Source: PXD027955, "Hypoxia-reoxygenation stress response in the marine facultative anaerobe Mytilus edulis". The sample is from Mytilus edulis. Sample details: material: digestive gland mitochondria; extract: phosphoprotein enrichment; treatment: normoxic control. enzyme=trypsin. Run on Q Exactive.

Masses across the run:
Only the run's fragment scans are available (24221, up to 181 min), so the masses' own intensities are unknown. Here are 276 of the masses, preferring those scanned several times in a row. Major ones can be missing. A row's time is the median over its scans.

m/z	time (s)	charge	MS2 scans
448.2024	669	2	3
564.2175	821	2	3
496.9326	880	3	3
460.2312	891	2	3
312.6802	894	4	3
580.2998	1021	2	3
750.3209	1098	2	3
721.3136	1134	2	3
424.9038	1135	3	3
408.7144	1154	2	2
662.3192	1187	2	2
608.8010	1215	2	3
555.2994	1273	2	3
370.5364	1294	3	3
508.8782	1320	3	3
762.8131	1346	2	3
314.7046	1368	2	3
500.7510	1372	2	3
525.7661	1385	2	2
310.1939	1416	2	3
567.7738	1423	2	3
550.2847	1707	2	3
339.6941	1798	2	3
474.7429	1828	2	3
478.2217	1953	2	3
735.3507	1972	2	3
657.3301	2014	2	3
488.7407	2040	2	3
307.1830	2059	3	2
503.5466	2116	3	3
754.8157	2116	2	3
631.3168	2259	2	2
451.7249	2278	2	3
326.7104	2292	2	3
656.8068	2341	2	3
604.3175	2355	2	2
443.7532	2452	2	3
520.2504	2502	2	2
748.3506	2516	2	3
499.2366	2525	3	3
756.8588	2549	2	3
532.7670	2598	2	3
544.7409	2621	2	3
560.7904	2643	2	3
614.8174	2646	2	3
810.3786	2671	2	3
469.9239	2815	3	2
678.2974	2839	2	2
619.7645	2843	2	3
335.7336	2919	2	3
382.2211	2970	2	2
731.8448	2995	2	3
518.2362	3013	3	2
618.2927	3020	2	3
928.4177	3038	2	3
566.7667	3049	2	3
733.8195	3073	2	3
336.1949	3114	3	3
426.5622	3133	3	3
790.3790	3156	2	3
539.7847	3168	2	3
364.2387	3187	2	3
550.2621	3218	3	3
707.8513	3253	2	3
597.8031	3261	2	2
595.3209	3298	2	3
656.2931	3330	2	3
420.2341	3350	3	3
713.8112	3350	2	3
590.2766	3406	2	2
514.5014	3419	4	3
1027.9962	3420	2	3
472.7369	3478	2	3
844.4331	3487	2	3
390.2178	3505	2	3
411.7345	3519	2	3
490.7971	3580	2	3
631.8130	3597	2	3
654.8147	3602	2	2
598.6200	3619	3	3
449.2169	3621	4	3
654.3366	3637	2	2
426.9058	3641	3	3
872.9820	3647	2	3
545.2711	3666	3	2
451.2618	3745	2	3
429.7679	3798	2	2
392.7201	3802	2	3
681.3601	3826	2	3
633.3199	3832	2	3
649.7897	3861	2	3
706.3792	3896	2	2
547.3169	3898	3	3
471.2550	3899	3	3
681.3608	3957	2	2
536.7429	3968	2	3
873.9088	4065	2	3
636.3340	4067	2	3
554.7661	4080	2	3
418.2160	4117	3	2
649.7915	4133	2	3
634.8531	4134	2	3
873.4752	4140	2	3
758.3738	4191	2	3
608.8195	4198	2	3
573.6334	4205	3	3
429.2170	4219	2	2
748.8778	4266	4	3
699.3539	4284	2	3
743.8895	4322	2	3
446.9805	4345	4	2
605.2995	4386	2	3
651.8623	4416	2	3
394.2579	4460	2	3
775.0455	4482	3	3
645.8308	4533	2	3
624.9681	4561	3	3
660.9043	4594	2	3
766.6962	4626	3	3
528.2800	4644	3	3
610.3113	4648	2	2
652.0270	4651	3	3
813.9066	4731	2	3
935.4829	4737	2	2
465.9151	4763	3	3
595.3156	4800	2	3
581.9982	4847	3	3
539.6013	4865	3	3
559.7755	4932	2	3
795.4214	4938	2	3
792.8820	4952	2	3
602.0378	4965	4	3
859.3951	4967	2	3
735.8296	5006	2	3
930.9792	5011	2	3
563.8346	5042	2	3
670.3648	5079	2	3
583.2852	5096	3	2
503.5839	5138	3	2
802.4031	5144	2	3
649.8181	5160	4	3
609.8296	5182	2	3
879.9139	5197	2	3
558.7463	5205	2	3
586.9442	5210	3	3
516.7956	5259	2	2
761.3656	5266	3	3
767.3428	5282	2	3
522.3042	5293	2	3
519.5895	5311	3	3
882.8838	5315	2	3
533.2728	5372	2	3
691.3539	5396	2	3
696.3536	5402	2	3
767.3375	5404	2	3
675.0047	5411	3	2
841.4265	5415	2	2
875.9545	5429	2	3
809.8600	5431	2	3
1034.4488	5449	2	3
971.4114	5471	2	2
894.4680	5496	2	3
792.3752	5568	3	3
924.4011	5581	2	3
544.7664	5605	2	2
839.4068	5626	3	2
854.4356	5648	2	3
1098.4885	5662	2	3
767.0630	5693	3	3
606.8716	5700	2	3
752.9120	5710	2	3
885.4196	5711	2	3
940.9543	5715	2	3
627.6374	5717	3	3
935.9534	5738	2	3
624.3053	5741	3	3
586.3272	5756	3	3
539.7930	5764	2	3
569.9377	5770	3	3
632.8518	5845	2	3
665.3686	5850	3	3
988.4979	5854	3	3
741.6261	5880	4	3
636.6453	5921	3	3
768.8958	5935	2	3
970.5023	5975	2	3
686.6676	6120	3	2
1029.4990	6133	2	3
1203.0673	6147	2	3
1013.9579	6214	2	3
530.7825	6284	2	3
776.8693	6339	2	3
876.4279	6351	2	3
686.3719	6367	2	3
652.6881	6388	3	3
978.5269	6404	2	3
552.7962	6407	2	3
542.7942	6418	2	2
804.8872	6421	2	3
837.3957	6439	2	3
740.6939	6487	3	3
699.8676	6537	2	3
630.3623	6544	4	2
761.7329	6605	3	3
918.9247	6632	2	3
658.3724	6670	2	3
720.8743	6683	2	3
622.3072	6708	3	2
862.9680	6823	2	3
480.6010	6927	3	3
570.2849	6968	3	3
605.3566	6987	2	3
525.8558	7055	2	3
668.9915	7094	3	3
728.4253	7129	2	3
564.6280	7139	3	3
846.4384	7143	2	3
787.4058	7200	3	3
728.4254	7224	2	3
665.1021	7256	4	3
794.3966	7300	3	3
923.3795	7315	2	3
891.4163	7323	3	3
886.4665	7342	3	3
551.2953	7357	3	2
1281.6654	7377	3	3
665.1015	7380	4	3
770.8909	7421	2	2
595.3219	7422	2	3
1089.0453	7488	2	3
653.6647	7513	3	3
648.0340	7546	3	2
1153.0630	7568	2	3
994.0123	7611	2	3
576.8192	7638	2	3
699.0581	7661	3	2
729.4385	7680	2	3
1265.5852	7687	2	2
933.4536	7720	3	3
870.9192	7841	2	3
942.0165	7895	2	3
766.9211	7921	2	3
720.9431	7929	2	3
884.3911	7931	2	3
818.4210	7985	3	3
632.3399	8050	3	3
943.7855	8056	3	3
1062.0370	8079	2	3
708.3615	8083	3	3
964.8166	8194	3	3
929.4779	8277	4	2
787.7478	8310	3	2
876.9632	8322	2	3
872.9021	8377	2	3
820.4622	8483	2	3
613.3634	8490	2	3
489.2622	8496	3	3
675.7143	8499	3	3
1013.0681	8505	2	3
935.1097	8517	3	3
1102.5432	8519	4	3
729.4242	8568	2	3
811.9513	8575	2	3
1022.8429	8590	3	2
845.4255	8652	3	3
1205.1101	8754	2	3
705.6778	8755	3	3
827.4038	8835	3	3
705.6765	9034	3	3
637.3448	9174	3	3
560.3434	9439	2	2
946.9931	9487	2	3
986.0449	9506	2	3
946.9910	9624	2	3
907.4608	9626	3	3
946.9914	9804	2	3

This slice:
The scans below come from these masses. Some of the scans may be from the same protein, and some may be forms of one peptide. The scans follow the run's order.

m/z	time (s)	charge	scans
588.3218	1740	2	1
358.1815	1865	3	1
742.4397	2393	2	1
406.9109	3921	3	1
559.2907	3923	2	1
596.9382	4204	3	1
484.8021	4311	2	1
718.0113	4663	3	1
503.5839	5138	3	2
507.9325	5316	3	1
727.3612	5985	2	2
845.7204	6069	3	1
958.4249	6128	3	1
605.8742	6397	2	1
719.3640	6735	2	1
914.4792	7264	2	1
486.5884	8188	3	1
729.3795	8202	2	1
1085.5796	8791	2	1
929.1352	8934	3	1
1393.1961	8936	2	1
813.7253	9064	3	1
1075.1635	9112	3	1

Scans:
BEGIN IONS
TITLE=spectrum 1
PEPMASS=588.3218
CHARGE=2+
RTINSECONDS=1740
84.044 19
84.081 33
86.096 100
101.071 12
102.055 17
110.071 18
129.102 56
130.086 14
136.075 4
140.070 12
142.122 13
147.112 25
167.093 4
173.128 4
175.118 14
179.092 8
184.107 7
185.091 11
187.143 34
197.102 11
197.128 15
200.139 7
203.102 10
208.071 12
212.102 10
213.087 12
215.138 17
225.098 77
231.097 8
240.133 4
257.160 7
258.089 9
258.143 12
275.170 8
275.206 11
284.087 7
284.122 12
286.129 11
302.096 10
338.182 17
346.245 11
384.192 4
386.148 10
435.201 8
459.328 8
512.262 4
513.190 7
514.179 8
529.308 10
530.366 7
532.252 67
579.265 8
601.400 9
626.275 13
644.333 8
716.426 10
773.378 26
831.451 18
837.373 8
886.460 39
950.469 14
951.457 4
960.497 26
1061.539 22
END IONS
Ions assigned: immonium E-H2O 84.044; immonium K-NH3 84.081; immonium L/I 86.096; immonium E 102.055; y1-H2O 129.102; y1-NH3 130.086; y1 147.112; a2 187.143; b2-H2O 197.128; b2 215.138; y2 275.206; DDA internal 302.096; y3 346.245; y4 459.328; y5 530.366; y6 601.400; y7 716.426; y8 831.451; y9 960.497; y10 1061.539
Candidates, best first: {"ITEDDAALAKK at M+1": 0.99}
Source protein: LLGL (MEDL_1869, A0A8S3PRL2)

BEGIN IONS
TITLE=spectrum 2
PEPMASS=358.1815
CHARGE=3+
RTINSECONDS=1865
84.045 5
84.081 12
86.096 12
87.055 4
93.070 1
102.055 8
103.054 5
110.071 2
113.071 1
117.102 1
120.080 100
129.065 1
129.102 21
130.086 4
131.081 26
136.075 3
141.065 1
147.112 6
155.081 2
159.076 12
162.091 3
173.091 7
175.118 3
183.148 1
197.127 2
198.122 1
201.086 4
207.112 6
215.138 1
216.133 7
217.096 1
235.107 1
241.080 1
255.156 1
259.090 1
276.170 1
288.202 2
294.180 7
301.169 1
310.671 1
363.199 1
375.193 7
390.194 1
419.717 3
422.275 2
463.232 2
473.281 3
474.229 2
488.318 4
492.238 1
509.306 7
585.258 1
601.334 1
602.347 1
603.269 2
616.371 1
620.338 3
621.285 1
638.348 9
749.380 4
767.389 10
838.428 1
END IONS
Ions assigned: immonium E-H2O 84.045; immonium K-NH3 84.081; immonium E 102.055; immonium F 120.080; y1-H2O 129.102; y1-NH3 130.086; SA-CO internal 131.081; SA-H2O internal 141.065; y1 147.112; SA internal 159.076; AE-CO internal 173.091; SK-H2O internal 198.122; AE internal 201.086; a2 207.112; SK internal 216.133; b2-H2O 217.096; b2 235.107; EE-H2O internal 241.080; y4(2+) 255.156; EE internal 259.090; y2-H2O 276.170; y2 294.180; y5-H2O(2+) 310.671; SKF internal 363.199; y6-H2O(2+) 375.193; y7(2+) 419.717; y3 422.275; y8(2+) 463.232; y4 509.306; y5-H2O 620.338; y5 638.348; y6-H2O 749.380; y6 767.389; y7 838.428
Candidates, best first: {"FSAEESKFK": 0.99}
Source protein: LLGL (MEDL_1869, A0A8S3PRL2)

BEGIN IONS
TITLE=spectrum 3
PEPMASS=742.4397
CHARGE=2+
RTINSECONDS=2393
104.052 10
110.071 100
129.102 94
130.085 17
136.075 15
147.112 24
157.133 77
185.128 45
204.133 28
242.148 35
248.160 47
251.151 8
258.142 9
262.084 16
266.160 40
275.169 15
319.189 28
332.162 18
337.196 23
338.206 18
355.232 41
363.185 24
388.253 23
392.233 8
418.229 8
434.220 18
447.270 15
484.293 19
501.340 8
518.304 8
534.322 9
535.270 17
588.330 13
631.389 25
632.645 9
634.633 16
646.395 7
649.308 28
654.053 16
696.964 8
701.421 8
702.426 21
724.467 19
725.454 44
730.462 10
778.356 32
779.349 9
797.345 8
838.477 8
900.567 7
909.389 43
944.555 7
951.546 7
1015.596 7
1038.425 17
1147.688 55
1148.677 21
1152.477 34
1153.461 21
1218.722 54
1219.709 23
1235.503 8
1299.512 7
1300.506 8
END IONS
Ions assigned: immonium H 110.071; y1-H2O 129.102; y1-NH3 130.085; y1 147.112; y2 204.133; b2 266.160; b3-H2O 319.189; b3 337.196; b7(2+) 392.233; y4 418.229; PVIH internal 447.270; b9(2+) 484.293; y6 588.330; PVIHIA internal 631.389; b6 646.395; y7 701.421; y8 838.477; y9 951.546; y11 1147.688; b11-NH3 1148.677; y12 1218.722
Candidates, best first: {"HKAPVIHIAVVDGK": 0.99}
Source protein: LLGL (MEDL_1869, A0A8S3PRL2)
Further peaks fit a co-eluting peptide: AIM(+15.99)NEMENTADTK, 2+, precursor 742.32. Ions: b2 185.128; y2 248.160; b3 332.162; y3 363.185; y4 434.220; y5 535.270; y6 649.308; y7 778.356; y8 909.389; y10 1152.477; y11 1299.512

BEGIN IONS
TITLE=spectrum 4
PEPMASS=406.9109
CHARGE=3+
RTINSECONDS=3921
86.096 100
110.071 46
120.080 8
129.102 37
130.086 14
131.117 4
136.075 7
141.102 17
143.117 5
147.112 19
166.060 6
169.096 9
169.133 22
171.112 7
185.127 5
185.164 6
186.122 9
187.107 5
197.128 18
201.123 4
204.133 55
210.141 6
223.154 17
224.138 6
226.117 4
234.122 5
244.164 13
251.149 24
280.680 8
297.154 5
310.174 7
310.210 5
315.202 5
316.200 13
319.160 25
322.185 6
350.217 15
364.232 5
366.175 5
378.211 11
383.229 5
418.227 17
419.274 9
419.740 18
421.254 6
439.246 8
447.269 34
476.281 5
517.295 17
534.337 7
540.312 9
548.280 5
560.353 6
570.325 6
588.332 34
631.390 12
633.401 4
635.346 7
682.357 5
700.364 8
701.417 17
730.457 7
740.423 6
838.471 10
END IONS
Compared with scan 3, the neutral mass is about 265.15 Da lighter. The peaks in common include scan 3's y1, y2, y4, y6, y7 and y8.
Ions assigned: immonium L/I 86.096; immonium H 110.071; y1-H2O 129.102; y1-NH3 130.086; a2 141.102; AV-CO internal 143.117; y1 147.112; b2 169.096; PV-CO internal 169.133; AV internal 171.112; IA internal 185.127; y2-H2O 186.122; y2-NH3 187.107; PV internal 197.128; y2 204.133; IH-CO internal 223.154; IH internal 251.149; PVI internal 310.210; b6(2+) 316.200; y3 319.160; HIA internal 322.185; VIH internal 350.217; IHI internal 364.232; y11(3+) 383.229; y4 418.227; y8(2+) 419.740; HIAV internal 421.254; PVIH internal 447.269; y9(2+) 476.281; y5 517.295; PVIHI internal 560.353; y6-H2O 570.325; y6 588.332; b6 631.390; y7 701.417; y8 838.471
Candidates, best first: {"APVIHIAVVDGK": 0.99}
Source protein: LLGL (MEDL_1869, A0A8S3PRL2)

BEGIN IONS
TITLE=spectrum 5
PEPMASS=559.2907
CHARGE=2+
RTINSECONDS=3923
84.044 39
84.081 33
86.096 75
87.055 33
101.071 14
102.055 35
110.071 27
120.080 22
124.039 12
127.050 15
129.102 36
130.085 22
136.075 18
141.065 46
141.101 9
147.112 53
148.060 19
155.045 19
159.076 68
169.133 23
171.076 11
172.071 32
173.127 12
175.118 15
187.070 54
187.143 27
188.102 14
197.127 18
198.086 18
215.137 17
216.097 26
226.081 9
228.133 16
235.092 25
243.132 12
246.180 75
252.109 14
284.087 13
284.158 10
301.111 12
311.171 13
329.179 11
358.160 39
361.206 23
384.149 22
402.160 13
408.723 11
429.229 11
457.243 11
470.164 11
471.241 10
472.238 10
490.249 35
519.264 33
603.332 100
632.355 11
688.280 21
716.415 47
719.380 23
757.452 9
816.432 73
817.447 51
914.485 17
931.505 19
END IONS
Ions assigned: immonium E-H2O 84.044; immonium K-NH3 84.081; immonium L/I 86.096; immonium N 87.055; immonium E 102.055; y1-H2O 129.102; y1-NH3 130.085; y1 147.112; a2 159.076; b2 187.070; y2 246.180; b3-NH3 284.087; b3 301.111; NTI-H2O internal 311.171; NTI internal 329.179; LED internal 358.160; y3 361.206; b4-H2O 384.149; b4 402.160; ILED internal 471.241; y4-H2O 472.238; y4 490.249; y5 603.332; y6 716.415; y8-NH3 914.485; y8 931.505
Candidates, best first: {"GENTILEDVK": 0.99}
Source protein: LLGL (MEDL_1869, A0A8S3PRL2)

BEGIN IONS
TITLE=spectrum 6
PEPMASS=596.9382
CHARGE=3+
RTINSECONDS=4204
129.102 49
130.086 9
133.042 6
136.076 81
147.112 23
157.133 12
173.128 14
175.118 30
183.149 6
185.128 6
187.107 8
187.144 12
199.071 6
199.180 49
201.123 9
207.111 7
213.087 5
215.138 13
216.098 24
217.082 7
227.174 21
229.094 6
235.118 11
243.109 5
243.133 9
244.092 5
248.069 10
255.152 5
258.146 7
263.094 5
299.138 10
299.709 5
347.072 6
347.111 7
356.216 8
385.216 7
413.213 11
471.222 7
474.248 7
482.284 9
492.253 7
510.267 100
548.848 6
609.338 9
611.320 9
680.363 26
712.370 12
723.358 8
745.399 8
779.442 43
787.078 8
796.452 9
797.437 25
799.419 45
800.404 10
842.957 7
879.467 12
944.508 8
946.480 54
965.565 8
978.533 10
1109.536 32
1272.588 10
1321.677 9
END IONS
Ions assigned: immonium C(cam) 133.042; immonium Y 136.076; a2 157.133; y1 175.118; b2 185.128; ADG internal 244.092; y4 482.284; y5 611.320; y6 712.370; y7 799.419; y8 946.480; y9 1109.536; y10 1272.588
Candidates, best first: {"IADGC(+57.02)YYFSTEHVAR": 0.99}
Source protein: COLEC12 (MEDL_1134, A0A8S3PNY6)

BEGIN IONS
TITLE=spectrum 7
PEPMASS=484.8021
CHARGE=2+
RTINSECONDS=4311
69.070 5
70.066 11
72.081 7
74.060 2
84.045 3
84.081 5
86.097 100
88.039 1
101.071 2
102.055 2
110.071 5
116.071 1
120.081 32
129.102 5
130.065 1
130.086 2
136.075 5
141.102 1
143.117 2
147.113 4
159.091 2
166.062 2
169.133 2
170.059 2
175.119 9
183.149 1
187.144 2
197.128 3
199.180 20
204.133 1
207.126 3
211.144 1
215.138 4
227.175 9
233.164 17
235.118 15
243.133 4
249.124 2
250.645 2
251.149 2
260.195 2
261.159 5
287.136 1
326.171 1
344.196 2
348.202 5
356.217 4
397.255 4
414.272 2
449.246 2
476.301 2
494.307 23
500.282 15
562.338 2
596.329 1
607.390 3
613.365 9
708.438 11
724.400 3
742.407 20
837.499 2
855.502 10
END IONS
Ions assigned: immonium P 70.066; immonium T 74.060; immonium K-NH3 84.081; immonium L/I 86.097; immonium H 110.071; immonium F 120.081; y1-H2O 129.102; y1-NH3 130.086; y1 147.113; LP-CO internal 183.149; TL-CO internal 187.144; TL-H2O internal 197.128; PH-CO internal 207.126; LP internal 211.144; TL internal 215.138; a2 233.164; PH internal 235.118; FT internal 249.124; HL internal 251.149; y2 260.195; b2 261.159; b3-H2O 344.196; LPH internal 348.202; y3 397.255; TLPH internal 449.246; y4 494.307; y5 607.390; y6 708.438; y7-H2O 837.499; y7 855.502
Candidates, best first: {"IFTLPHLK": 0.99}
Source protein: LLGL (MEDL_1869, A0A8S3PRL2)

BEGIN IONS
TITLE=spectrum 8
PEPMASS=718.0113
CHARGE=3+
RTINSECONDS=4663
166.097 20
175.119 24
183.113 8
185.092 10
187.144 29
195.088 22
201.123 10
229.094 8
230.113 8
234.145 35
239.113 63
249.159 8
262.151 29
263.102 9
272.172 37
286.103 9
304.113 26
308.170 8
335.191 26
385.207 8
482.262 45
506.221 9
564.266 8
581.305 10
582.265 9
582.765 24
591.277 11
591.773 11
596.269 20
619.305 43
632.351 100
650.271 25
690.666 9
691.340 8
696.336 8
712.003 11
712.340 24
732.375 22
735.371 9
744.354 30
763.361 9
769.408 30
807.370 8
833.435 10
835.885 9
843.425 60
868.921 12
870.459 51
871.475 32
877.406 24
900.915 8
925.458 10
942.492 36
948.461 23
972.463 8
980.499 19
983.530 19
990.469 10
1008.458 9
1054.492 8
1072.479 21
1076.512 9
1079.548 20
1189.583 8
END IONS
Ions assigned: y2 234.145; b2 239.113; y3 335.191; y4 482.262; b11-H2O(2+) 596.269; precursor-NH3(3+) 712.003; precursor-NH3(3+) 13C 712.340; y6 744.354; y14(2+) 807.370; y7 843.425; y8-NH3 925.458; y8 942.492; b10 1072.479; y9 1079.548
Candidates, best first: {"HTISVM(+15.99)EGSNHVVFDFTSK at M+1": 0.99}
Source protein: LLGL (MEDL_1869, A0A8S3PRL2)

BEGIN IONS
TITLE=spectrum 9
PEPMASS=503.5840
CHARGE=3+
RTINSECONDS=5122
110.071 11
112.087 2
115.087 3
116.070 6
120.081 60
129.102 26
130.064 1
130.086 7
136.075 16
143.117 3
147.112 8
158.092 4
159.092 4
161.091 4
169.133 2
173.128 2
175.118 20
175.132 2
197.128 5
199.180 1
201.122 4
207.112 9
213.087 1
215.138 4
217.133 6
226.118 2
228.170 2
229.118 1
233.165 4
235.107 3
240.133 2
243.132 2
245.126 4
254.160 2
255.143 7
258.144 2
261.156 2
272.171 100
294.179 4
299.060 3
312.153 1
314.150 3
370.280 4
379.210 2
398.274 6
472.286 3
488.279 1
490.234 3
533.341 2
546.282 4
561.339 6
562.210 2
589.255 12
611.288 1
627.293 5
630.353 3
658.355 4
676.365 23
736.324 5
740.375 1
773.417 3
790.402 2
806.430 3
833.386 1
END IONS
Ions assigned: immonium R-NH3 112.087; immonium F 120.081; immonium Y 136.075; y1-NH3 158.092; y1 175.118; FS-CO internal 207.112; DP internal 213.087; PF-CO internal 217.133; b2 228.170; FS internal 235.107; PF internal 245.126; y2-H2O 254.160; y2-NH3 255.143; y2 272.171; a4 370.280; b4 398.274; a5 533.341; b5 561.339; PFSDD internal 562.210; y5 589.255; b6-H2O 658.355; b6 676.365; y6 736.324; b7 773.417
Candidates, best first: {"KVGIYDPFSDDPR": 0.99}
Source protein: LLGL (MEDL_1869, A0A8S3PRL2)

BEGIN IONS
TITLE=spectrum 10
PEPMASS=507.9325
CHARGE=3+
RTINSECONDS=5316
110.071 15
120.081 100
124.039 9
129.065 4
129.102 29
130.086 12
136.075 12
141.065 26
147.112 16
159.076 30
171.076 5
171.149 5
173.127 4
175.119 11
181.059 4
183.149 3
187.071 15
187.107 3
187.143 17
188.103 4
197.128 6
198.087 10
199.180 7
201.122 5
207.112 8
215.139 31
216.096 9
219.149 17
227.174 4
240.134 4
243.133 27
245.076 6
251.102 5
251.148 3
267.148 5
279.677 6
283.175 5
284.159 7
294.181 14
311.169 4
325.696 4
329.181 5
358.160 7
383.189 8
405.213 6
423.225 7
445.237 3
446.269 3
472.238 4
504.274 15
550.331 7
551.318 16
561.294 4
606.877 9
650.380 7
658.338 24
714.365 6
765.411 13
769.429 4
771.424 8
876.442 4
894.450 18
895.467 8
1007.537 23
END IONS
Against scan 5, this peptide measures about 404.21 Da heavier. Recurring here: that scan's b2 and y1. Shifted by that mass: scan 5's y2 to 650.380 (y5 here), y3 to 765.411 (y6 here), y4 to 894.450 (y7 here), y5 to 1007.537 (y8 here).
Ions assigned: immonium F 120.081; y1-H2O 129.102; y1-NH3 130.086; y1 147.112; a2 159.076; b2 187.071; TI-CO internal 187.143; NT-CO internal 188.103; TI-H2O internal 197.128; NT-H2O internal 198.087; IL-CO internal 199.180; TI internal 215.139; NT internal 216.096; IL internal 227.174; LE internal 243.133; ED internal 245.076; y2 294.181; NTI-H2O internal 311.169; y5(2+) 325.696; NTI internal 329.181; LED internal 358.160; y3-H2O 405.213; y3 423.225; EDVK internal 472.238; y8(2+) 504.274; y4 551.318; y5 650.380; y6 765.411; y7-H2O 876.442; y7 894.450; y8 1007.537
Candidates, best first: {"GENTILEDVKEFK": 0.99}
Source protein: LLGL (MEDL_1869, A0A8S3PRL2)

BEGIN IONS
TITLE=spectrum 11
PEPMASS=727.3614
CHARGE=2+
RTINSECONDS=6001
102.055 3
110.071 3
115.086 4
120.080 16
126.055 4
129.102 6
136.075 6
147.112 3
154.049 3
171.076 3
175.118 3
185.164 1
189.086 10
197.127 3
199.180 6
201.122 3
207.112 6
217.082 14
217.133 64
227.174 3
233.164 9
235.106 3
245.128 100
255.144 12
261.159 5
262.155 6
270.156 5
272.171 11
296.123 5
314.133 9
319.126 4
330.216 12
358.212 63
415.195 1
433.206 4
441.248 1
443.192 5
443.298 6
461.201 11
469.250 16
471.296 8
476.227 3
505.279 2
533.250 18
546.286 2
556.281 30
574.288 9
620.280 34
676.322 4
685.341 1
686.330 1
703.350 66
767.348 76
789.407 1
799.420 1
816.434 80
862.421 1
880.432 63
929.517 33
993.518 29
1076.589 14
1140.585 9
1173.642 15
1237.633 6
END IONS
Ions assigned: immonium E 102.055; immonium F 120.080; y1 175.118; a2 189.086; II-CO internal 199.180; FS-CO internal 207.112; b2 217.082; PF-CO internal 217.133; II internal 227.174; FI-CO internal 233.164; FS internal 235.106; PF internal 245.128; y2-NH3 255.144; FI internal 261.159; y2 272.171; b3-H2O 296.123; b3 314.133; PFI internal 358.212; a4 433.206; b4-H2O 443.192; b4 461.201; y5-CH4SO 469.250; PFII internal 471.296; y4 476.227; y5 533.250; b5-H2O 556.281; b5 574.288; y6 620.280; y7-CH4SO 703.350; y7 767.348; b7-H2O 816.434; y8-H2O 862.421; y8 880.432; y9-CH4SO 929.517; y9 993.518; y10-CH4SO 1076.589; y10 1140.585; y11-CH4SO 1173.642; y11 1237.633
Candidates, best first: {"SEPFIIFSGGM(+15.99)PR": 0.99}
Source protein: LLGL (MEDL_1869, A0A8S3PRL2)

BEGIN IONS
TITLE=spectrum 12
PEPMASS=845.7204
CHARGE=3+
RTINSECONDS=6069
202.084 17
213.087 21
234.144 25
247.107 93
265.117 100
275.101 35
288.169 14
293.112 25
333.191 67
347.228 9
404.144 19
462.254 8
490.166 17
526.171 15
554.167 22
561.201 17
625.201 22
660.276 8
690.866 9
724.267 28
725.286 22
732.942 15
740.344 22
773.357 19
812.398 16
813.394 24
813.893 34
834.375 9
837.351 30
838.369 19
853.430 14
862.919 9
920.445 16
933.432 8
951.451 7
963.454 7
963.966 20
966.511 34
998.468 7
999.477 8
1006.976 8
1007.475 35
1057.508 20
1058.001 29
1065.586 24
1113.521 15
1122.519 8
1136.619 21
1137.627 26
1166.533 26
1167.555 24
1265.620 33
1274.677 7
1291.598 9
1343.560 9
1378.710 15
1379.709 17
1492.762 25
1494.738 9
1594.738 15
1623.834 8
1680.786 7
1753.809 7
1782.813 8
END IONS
Ions assigned: a2 265.117; b2-H2O 275.101; b2 293.112; y2 333.191; b3-H2O 404.144; y13(2+) 812.398; y14(2+) 862.919; y16(2+) 963.454; y17-NH3(2+) 998.468; y17(2+) 1006.976; y18(2+) 1057.508; y18(2+) 13C 1058.001; y19-NH3(2+) 1113.521; y10 1265.620; y11 1378.710; y11 13C 1379.709; y12 1492.762
Candidates, best first: {"EYETSSNTMNIVSDRDNFVWK": 0.99}
Source protein: LLGL (MEDL_1869, A0A8S3PRL2)

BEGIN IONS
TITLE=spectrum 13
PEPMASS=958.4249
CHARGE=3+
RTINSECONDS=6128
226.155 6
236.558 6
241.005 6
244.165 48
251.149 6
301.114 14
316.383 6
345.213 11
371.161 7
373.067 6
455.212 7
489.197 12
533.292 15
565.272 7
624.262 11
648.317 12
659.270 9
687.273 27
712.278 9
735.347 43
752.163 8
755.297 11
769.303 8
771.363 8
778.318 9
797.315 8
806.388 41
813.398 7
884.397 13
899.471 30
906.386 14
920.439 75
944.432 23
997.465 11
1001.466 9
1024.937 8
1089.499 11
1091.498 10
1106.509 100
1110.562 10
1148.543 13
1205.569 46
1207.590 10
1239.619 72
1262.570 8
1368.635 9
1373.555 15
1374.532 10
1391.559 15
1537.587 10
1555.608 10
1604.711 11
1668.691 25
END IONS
Ions assigned: y2-H2O 226.155; y2 244.165; HI internal 251.149; b3 301.114; y3 345.213; y5 533.292; b11(2+) 624.262; y6 648.317; b13-H2O(2+) 687.273; y7 735.347; b14-NH3(2+) 769.303; y8 806.388; y15(2+) 813.398; y9 920.439; b18-H2O(2+) 1024.937; y10-NH3 1089.499; y10 1106.509; y21(2+) 1148.543; y11 1205.569; b13-H2O 1373.555; b13-NH3 1374.532; b13 1391.559; b14-NH3 1537.587
Candidates, best first: {"NGEEFM(+15.99)SAHIDGSYIVWNASDSTTPK at M+1": 0.25, "N(+0.98)GEEFM(+15.99)SAHIDGSYIVWNASDSTTPK": 0.15, "anything else": 0.60}
Source protein: LLGL (MEDL_1869, A0A8S3PRL2), if the peptide is right

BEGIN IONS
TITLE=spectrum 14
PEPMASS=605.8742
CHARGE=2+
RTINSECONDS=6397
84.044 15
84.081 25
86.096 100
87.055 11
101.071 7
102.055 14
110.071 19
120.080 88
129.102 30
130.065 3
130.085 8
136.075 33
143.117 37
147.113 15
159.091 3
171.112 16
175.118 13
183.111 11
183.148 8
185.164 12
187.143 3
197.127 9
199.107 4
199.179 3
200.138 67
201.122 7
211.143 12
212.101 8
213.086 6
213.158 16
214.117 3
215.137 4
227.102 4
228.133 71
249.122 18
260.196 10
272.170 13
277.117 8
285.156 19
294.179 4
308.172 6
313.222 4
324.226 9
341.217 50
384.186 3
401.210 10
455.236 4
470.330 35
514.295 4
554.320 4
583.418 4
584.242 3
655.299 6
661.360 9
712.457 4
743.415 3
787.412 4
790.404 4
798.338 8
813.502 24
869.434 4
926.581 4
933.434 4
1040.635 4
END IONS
Ions assigned: immonium E-H2O 84.044; immonium K-NH3 84.081; immonium L/I 86.096; immonium N 87.055; immonium E 102.055; y1-H2O 129.102; y1-NH3 130.085; a2 143.117; y1 147.113; b2 171.112; y2 260.196; b3 285.156; LPL internal 324.226; y4 470.330; y5 583.418; y6 712.457; y7 813.502; y8 926.581; y9 1040.635
Candidates, best first: {"AVNLTELPLLK": 0.99}
Source protein: Uncharacterized protein (MEDL_40142, A0A8S3SZ90)

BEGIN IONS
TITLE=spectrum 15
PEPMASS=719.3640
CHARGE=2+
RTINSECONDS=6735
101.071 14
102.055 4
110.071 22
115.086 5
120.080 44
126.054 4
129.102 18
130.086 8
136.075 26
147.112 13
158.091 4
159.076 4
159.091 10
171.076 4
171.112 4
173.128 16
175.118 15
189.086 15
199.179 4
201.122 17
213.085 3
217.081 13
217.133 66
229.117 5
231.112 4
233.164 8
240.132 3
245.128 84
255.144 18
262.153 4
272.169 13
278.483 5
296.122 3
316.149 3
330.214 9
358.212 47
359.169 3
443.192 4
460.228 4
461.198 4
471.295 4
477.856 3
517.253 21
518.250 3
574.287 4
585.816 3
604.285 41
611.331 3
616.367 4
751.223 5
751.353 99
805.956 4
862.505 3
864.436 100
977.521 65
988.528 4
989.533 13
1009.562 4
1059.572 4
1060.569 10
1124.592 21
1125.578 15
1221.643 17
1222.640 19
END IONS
Compared with scan 11, the neutral mass is about 15.99 Da lighter. Shared peaks include scan 11's b2, b4, b5, y1 and y2. Moved by the same mass: that scan's y4 to 460.228, y5 to 517.253, y6 to 604.285, y7 to 751.353, y8 to 864.436.
Ions assigned: immonium E 102.055; immonium F 120.080; y1-NH3 158.091; y1 175.118; a2 189.086; b2 217.081; PF-CO internal 217.133; PF internal 245.128; y2-NH3 255.144; y2 272.169; b3-H2O 296.122; PFI internal 358.212; b4-H2O 443.192; y4 460.228; b4 461.198; PFII internal 471.295; y5 517.253; b5 574.287; y6 604.285; y11(2+) 611.331; y7 751.353; y8 864.436; y9 977.521; y10 1124.592; y11 1221.643; y11 13C 1222.640
Candidates, best first: {"SEPFIIFSGGMPR": 0.99}
Source protein: LLGL (MEDL_1869, A0A8S3PRL2)

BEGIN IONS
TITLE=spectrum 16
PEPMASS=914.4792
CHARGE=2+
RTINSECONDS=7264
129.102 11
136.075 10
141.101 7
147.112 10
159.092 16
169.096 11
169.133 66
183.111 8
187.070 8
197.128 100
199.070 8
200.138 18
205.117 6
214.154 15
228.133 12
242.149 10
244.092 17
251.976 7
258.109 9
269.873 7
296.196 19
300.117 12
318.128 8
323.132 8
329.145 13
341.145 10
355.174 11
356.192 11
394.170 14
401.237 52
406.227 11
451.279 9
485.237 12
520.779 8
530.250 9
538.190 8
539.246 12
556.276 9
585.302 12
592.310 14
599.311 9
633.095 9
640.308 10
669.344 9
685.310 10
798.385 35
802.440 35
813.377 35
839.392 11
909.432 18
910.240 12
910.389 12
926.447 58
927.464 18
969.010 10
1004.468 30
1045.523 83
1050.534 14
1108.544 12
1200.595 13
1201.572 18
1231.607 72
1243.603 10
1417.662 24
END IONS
Ions assigned: a2 200.138; y2 205.117; b2 228.133; PVV internal 296.196; STE-H2O internal 300.117; STE internal 318.128; QEA internal 329.145; b3 356.192; y4 401.237; b4 485.237; b5-NH3 539.246; b5 556.276; b6 685.310; b7 813.377; b8-NH3 909.432; b8 926.447; b10-H2O 1108.544
Candidates, best first: {"NLQEAEQIISTEAPVVS": 0.90}
Source protein: LLGL (MEDL_1869, A0A8S3PRL2)

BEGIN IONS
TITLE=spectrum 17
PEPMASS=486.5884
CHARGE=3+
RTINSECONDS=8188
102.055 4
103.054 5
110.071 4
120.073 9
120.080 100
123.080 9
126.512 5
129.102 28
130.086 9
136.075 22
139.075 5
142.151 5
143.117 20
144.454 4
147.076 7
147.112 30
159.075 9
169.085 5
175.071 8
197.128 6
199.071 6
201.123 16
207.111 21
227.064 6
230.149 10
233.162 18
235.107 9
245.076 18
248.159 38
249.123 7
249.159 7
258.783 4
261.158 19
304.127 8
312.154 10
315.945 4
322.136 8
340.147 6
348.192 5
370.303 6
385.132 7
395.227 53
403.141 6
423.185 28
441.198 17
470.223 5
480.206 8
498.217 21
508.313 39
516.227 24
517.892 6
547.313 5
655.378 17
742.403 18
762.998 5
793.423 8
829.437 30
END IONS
Ions assigned: a1 102.055; immonium F 120.080; y1-H2O 129.102; y1-NH3 130.086; SS-CO internal 147.076; y1 147.112; TG internal 159.075; SS internal 175.071; IS internal 201.123; SF-CO internal 207.111; b2-H2O 227.064; y2-H2O 230.149; FI-CO internal 233.162; SF internal 235.107; b2 245.076; y2 248.159; FT internal 249.123; FI internal 261.158; SSF-H2O internal 304.127; SSF internal 322.136; b3-H2O 340.147; SFI internal 348.192; y3 395.227; b4-H2O 441.198; b5-H2O 498.217; y4 508.313; b5 516.227; y5 655.378; y6 742.403; y7 829.437
Candidates, best first: {"EDITGISSFIFTK": 0.99}
Source protein: LLGL (MEDL_1869, A0A8S3PRL2)

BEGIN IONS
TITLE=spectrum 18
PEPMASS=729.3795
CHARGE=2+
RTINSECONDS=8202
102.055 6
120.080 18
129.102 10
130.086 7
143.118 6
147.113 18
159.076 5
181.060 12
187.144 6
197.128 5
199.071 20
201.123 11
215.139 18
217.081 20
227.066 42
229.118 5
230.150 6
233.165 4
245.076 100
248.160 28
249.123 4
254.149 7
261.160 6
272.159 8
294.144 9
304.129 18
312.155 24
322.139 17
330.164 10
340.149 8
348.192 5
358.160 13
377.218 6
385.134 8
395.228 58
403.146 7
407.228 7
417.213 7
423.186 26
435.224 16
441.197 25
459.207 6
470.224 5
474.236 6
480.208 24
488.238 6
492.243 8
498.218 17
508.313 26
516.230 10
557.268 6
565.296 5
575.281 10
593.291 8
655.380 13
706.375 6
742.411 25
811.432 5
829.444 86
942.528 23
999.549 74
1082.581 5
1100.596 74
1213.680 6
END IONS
Same neutral mass as scan 17, at another charge and at about the same time. Recurring here: that scan's b5, y1, y2, y3, y4, y5, y6 and y7.
Ions assigned: a1 102.055; immonium F 120.080; y1-H2O 129.102; y1-NH3 130.086; y1 147.113; TG internal 159.076; IT-CO internal 187.144; IT-H2O internal 197.128; IS internal 201.123; IT internal 215.139; a2 217.081; b2-H2O 227.066; DI internal 229.118; y2-H2O 230.150; FI-CO internal 233.165; b2 245.076; y2 248.160; FT internal 249.123; ITG-H2O internal 254.149; FI internal 261.160; ITG internal 272.159; SSF-H2O internal 304.129; SSF internal 322.139; a3 330.164; b3-H2O 340.149; SFI internal 348.192; b3 358.160; y3-H2O 377.218; y3 395.228; ISSF internal 435.224; b4-H2O 441.197; b4 459.207; a5 488.238; b5-H2O 498.218; y4 508.313; b5 516.230; y5 655.380; y6 742.411; y7-H2O 811.432; y7 829.444; y8 942.528; y9 999.549; y10-H2O 1082.581; y10 1100.596; y11 1213.680
Candidates, best first: {"EDITGISSFIFTK": 0.99}
Source protein: LLGL (MEDL_1869, A0A8S3PRL2)

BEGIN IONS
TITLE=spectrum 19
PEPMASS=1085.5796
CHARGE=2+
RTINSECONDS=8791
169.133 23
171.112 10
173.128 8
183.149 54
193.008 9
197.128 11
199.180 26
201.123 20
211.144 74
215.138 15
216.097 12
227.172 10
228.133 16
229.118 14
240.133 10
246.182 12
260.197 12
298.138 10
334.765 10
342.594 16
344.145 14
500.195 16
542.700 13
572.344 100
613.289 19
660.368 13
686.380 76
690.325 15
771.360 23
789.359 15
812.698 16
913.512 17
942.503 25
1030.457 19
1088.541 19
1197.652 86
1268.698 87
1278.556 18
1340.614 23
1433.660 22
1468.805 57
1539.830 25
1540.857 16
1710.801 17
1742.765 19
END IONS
Ions assigned: a2 201.123; NL internal 228.133; b2 229.118; PAA internal 240.133; y2 246.182; b3 344.145; b5-H2O 500.195; y6 572.344; b6-H2O 613.289; y7 686.380; b8-H2O 771.360; b8 789.359; y9 913.512; y12 1197.652; y13 1268.698; y15 1468.805; y16 1539.830
Candidates, best first: {"DLDSSLASLAGNLNINPAASVK": 0.90}
Source protein: PICALM (MEDL_50572, A0A8S3U662)

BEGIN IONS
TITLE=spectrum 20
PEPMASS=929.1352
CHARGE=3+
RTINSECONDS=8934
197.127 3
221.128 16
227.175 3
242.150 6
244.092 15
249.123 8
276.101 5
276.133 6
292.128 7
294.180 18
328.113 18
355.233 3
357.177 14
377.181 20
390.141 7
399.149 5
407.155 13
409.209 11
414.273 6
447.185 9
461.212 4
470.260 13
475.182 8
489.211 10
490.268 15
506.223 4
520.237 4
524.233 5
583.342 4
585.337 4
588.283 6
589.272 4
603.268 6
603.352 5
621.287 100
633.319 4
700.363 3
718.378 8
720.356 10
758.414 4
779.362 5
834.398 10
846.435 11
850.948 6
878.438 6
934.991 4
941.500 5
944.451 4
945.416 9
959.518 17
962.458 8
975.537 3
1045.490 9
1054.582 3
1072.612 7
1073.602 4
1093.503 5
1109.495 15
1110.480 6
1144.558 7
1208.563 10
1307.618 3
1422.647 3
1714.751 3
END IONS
Ions assigned: VP internal 197.127; a2 221.128; LL internal 227.175; QL internal 242.150; DQ internal 244.092; b2 249.123; M(+15.99)Q internal 276.101; FQ internal 276.133; YQ internal 292.128; y2 294.180; PDD internal 328.113; QLL internal 355.233; LDQ internal 357.177; b3 377.181; M(+15.99)QN internal 390.141; YQD internal 407.155; y3 409.209; QLLD internal 470.260; PDDF internal 475.182; VM(+15.99)QN internal 489.211; b4 490.268; y4-H2O 506.223; IYQD internal 520.237; y4 524.233; b5-H2O 585.337; b5 603.352; y5 621.287; b6-H2O 700.363; b6 718.378; y6 720.356; y7 834.398; b7 846.435; b8-H2O 941.500; y8-H2O 944.451; b8 959.518; y8 962.458; y9-CH4SO 1045.490; b9-H2O 1054.582; b9 1072.612; y9 1109.495; y10-CH4SO 1144.558; y10 1208.563; y11 1307.618; y12 1422.647
Candidates, best first: {"TFQLLDQIIYQDVVM(+15.99)QNVPDDFK": 0.90}
Source protein: LLGL (MEDL_1869, A0A8S3PRL2)

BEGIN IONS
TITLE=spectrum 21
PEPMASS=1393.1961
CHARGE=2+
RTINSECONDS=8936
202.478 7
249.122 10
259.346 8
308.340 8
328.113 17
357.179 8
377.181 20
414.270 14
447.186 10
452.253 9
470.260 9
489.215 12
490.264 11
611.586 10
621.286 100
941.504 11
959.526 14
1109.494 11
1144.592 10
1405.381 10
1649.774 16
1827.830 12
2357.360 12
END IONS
Same neutral mass as scan 20, in a different charge state and at about the same time. Shared peaks include scan 20's b2, b3, b4, b8, y5 and y9.
Ions assigned: b2 249.122; PDD internal 328.113; LDQ internal 357.179; b3 377.181; QLLD internal 470.260; VM(+15.99)QN internal 489.215; b4 490.264; y5 621.286; b8-H2O 941.504; b8 959.526; y9 1109.494; y14-CH4SO 1649.774
Candidates, best first: {"TFQLLDQIIYQDVVM(+15.99)QNVPDDFK": 0.90}
Source protein: LLGL (MEDL_1869, A0A8S3PRL2)

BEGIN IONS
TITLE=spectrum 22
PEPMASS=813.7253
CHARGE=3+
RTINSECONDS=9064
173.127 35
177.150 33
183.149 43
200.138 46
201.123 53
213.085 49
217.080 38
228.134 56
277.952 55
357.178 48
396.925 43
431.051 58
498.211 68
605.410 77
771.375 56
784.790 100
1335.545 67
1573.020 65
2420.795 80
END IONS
Ions assigned: -
Candidates, best first: not identified

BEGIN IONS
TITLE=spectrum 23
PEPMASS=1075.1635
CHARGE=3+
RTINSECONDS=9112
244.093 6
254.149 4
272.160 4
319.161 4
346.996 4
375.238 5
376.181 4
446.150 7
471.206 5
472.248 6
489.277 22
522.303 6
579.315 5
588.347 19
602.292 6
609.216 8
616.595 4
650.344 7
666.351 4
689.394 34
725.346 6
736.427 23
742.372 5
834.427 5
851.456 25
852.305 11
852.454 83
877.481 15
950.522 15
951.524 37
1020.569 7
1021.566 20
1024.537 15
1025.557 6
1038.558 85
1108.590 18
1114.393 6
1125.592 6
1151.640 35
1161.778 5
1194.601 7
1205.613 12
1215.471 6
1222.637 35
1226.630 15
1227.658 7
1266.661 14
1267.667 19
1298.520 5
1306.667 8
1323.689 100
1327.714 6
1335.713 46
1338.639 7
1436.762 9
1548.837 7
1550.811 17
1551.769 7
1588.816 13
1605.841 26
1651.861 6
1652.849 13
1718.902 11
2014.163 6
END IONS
Ions assigned: EN internal 244.093; y3 375.238; b4 446.150; y4-NH3 472.248; y4 489.277; y5 588.347; b5 609.216; y6 689.394; b7 852.305; y7 852.454; y8 951.524; y9 1038.558; b9 1114.393; y10 1151.640; y11 1266.661; y11 13C 1267.667; b11 1298.520; y12-NH3 1306.667; y12 1323.689; y13 1436.762; y14 1550.811; y15 1651.861
Candidates, best first: {"SDENYNEFDIAC(+57.02)LTNLGDLSVYTVNSLR at M+1": 0.75, "SDENYNEFDIAC(+57.02)LTN(+0.98)LGDLSVYTVNSLR": 0.20}
Source protein: LLGL (MEDL_1869, A0A8S3PRL2)

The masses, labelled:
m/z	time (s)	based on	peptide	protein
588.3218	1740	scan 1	ITEDDAALAKK at M+1	LLGL (A0A8S3PRL2)
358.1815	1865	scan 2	FSAEESKFK	LLGL (A0A8S3PRL2)
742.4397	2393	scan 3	HKAPVIHIAVVDGK	LLGL (A0A8S3PRL2)
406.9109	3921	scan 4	APVIHIAVVDGK	LLGL (A0A8S3PRL2)
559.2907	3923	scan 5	GENTILEDVK	LLGL (A0A8S3PRL2)
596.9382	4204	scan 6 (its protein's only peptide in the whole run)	IADGC(+57.02)YYFSTEHVAR	COLEC12 (A0A8S3PNY6) (rests on one peptide)
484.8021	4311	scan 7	IFTLPHLK	LLGL (A0A8S3PRL2)
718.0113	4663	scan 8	HTISVM(+15.99)EGSNHVVFDFTSK at M+1	LLGL (A0A8S3PRL2)
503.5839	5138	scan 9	KVGIYDPFSDDPR	LLGL (A0A8S3PRL2)
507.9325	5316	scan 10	GENTILEDVKEFK	LLGL (A0A8S3PRL2)
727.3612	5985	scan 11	SEPFIIFSGGM(+15.99)PR	LLGL (A0A8S3PRL2)
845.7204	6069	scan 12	EYETSSNTMNIVSDRDNFVWK	LLGL (A0A8S3PRL2)
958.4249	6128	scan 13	NGEEFM(+15.99)SAHIDGSYIVWNASDSTTPK at M+1 (only a guess)	LLGL (A0A8S3PRL2), if the peptide is right
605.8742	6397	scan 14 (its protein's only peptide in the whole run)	AVNLTELPLLK	Uncharacterized protein (A0A8S3SZ90) (rests on one peptide)
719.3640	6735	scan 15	SEPFIIFSGGMPR	LLGL (A0A8S3PRL2)
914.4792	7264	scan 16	NLQEAEQIISTEAPVVS	LLGL (A0A8S3PRL2)
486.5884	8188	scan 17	EDITGISSFIFTK	LLGL (A0A8S3PRL2)
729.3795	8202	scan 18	EDITGISSFIFTK	LLGL (A0A8S3PRL2)
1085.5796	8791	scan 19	DLDSSLASLAGNLNINPAASVK	PICALM (A0A8S3U662)
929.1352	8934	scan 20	TFQLLDQIIYQDVVM(+15.99)QNVPDDFK	LLGL (A0A8S3PRL2)
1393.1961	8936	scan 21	TFQLLDQIIYQDVVM(+15.99)QNVPDDFK	LLGL (A0A8S3PRL2)
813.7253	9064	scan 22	no label	-
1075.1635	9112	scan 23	SDENYNEFDIAC(+57.02)LTNLGDLSVYTVNSLR at M+1 (uncertain)	LLGL (A0A8S3PRL2)

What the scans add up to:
- Scans 1, 2, 3, 4, 5, 7, 8, 9, 10, 11, 12, 15, 16, 17, 18, 20, 21 and 23: 15 peptides of LLGL (MEDL_1869, A0A8S3PRL2). These scans cover residues 315-336, 366-388, 494-506, 513-531, 697-709, 744-764, 986-999, 1036-1043, 1070-1097, 1108-1120 and 1301-1328 of its 1328 residues. Scan 13 may belong here too.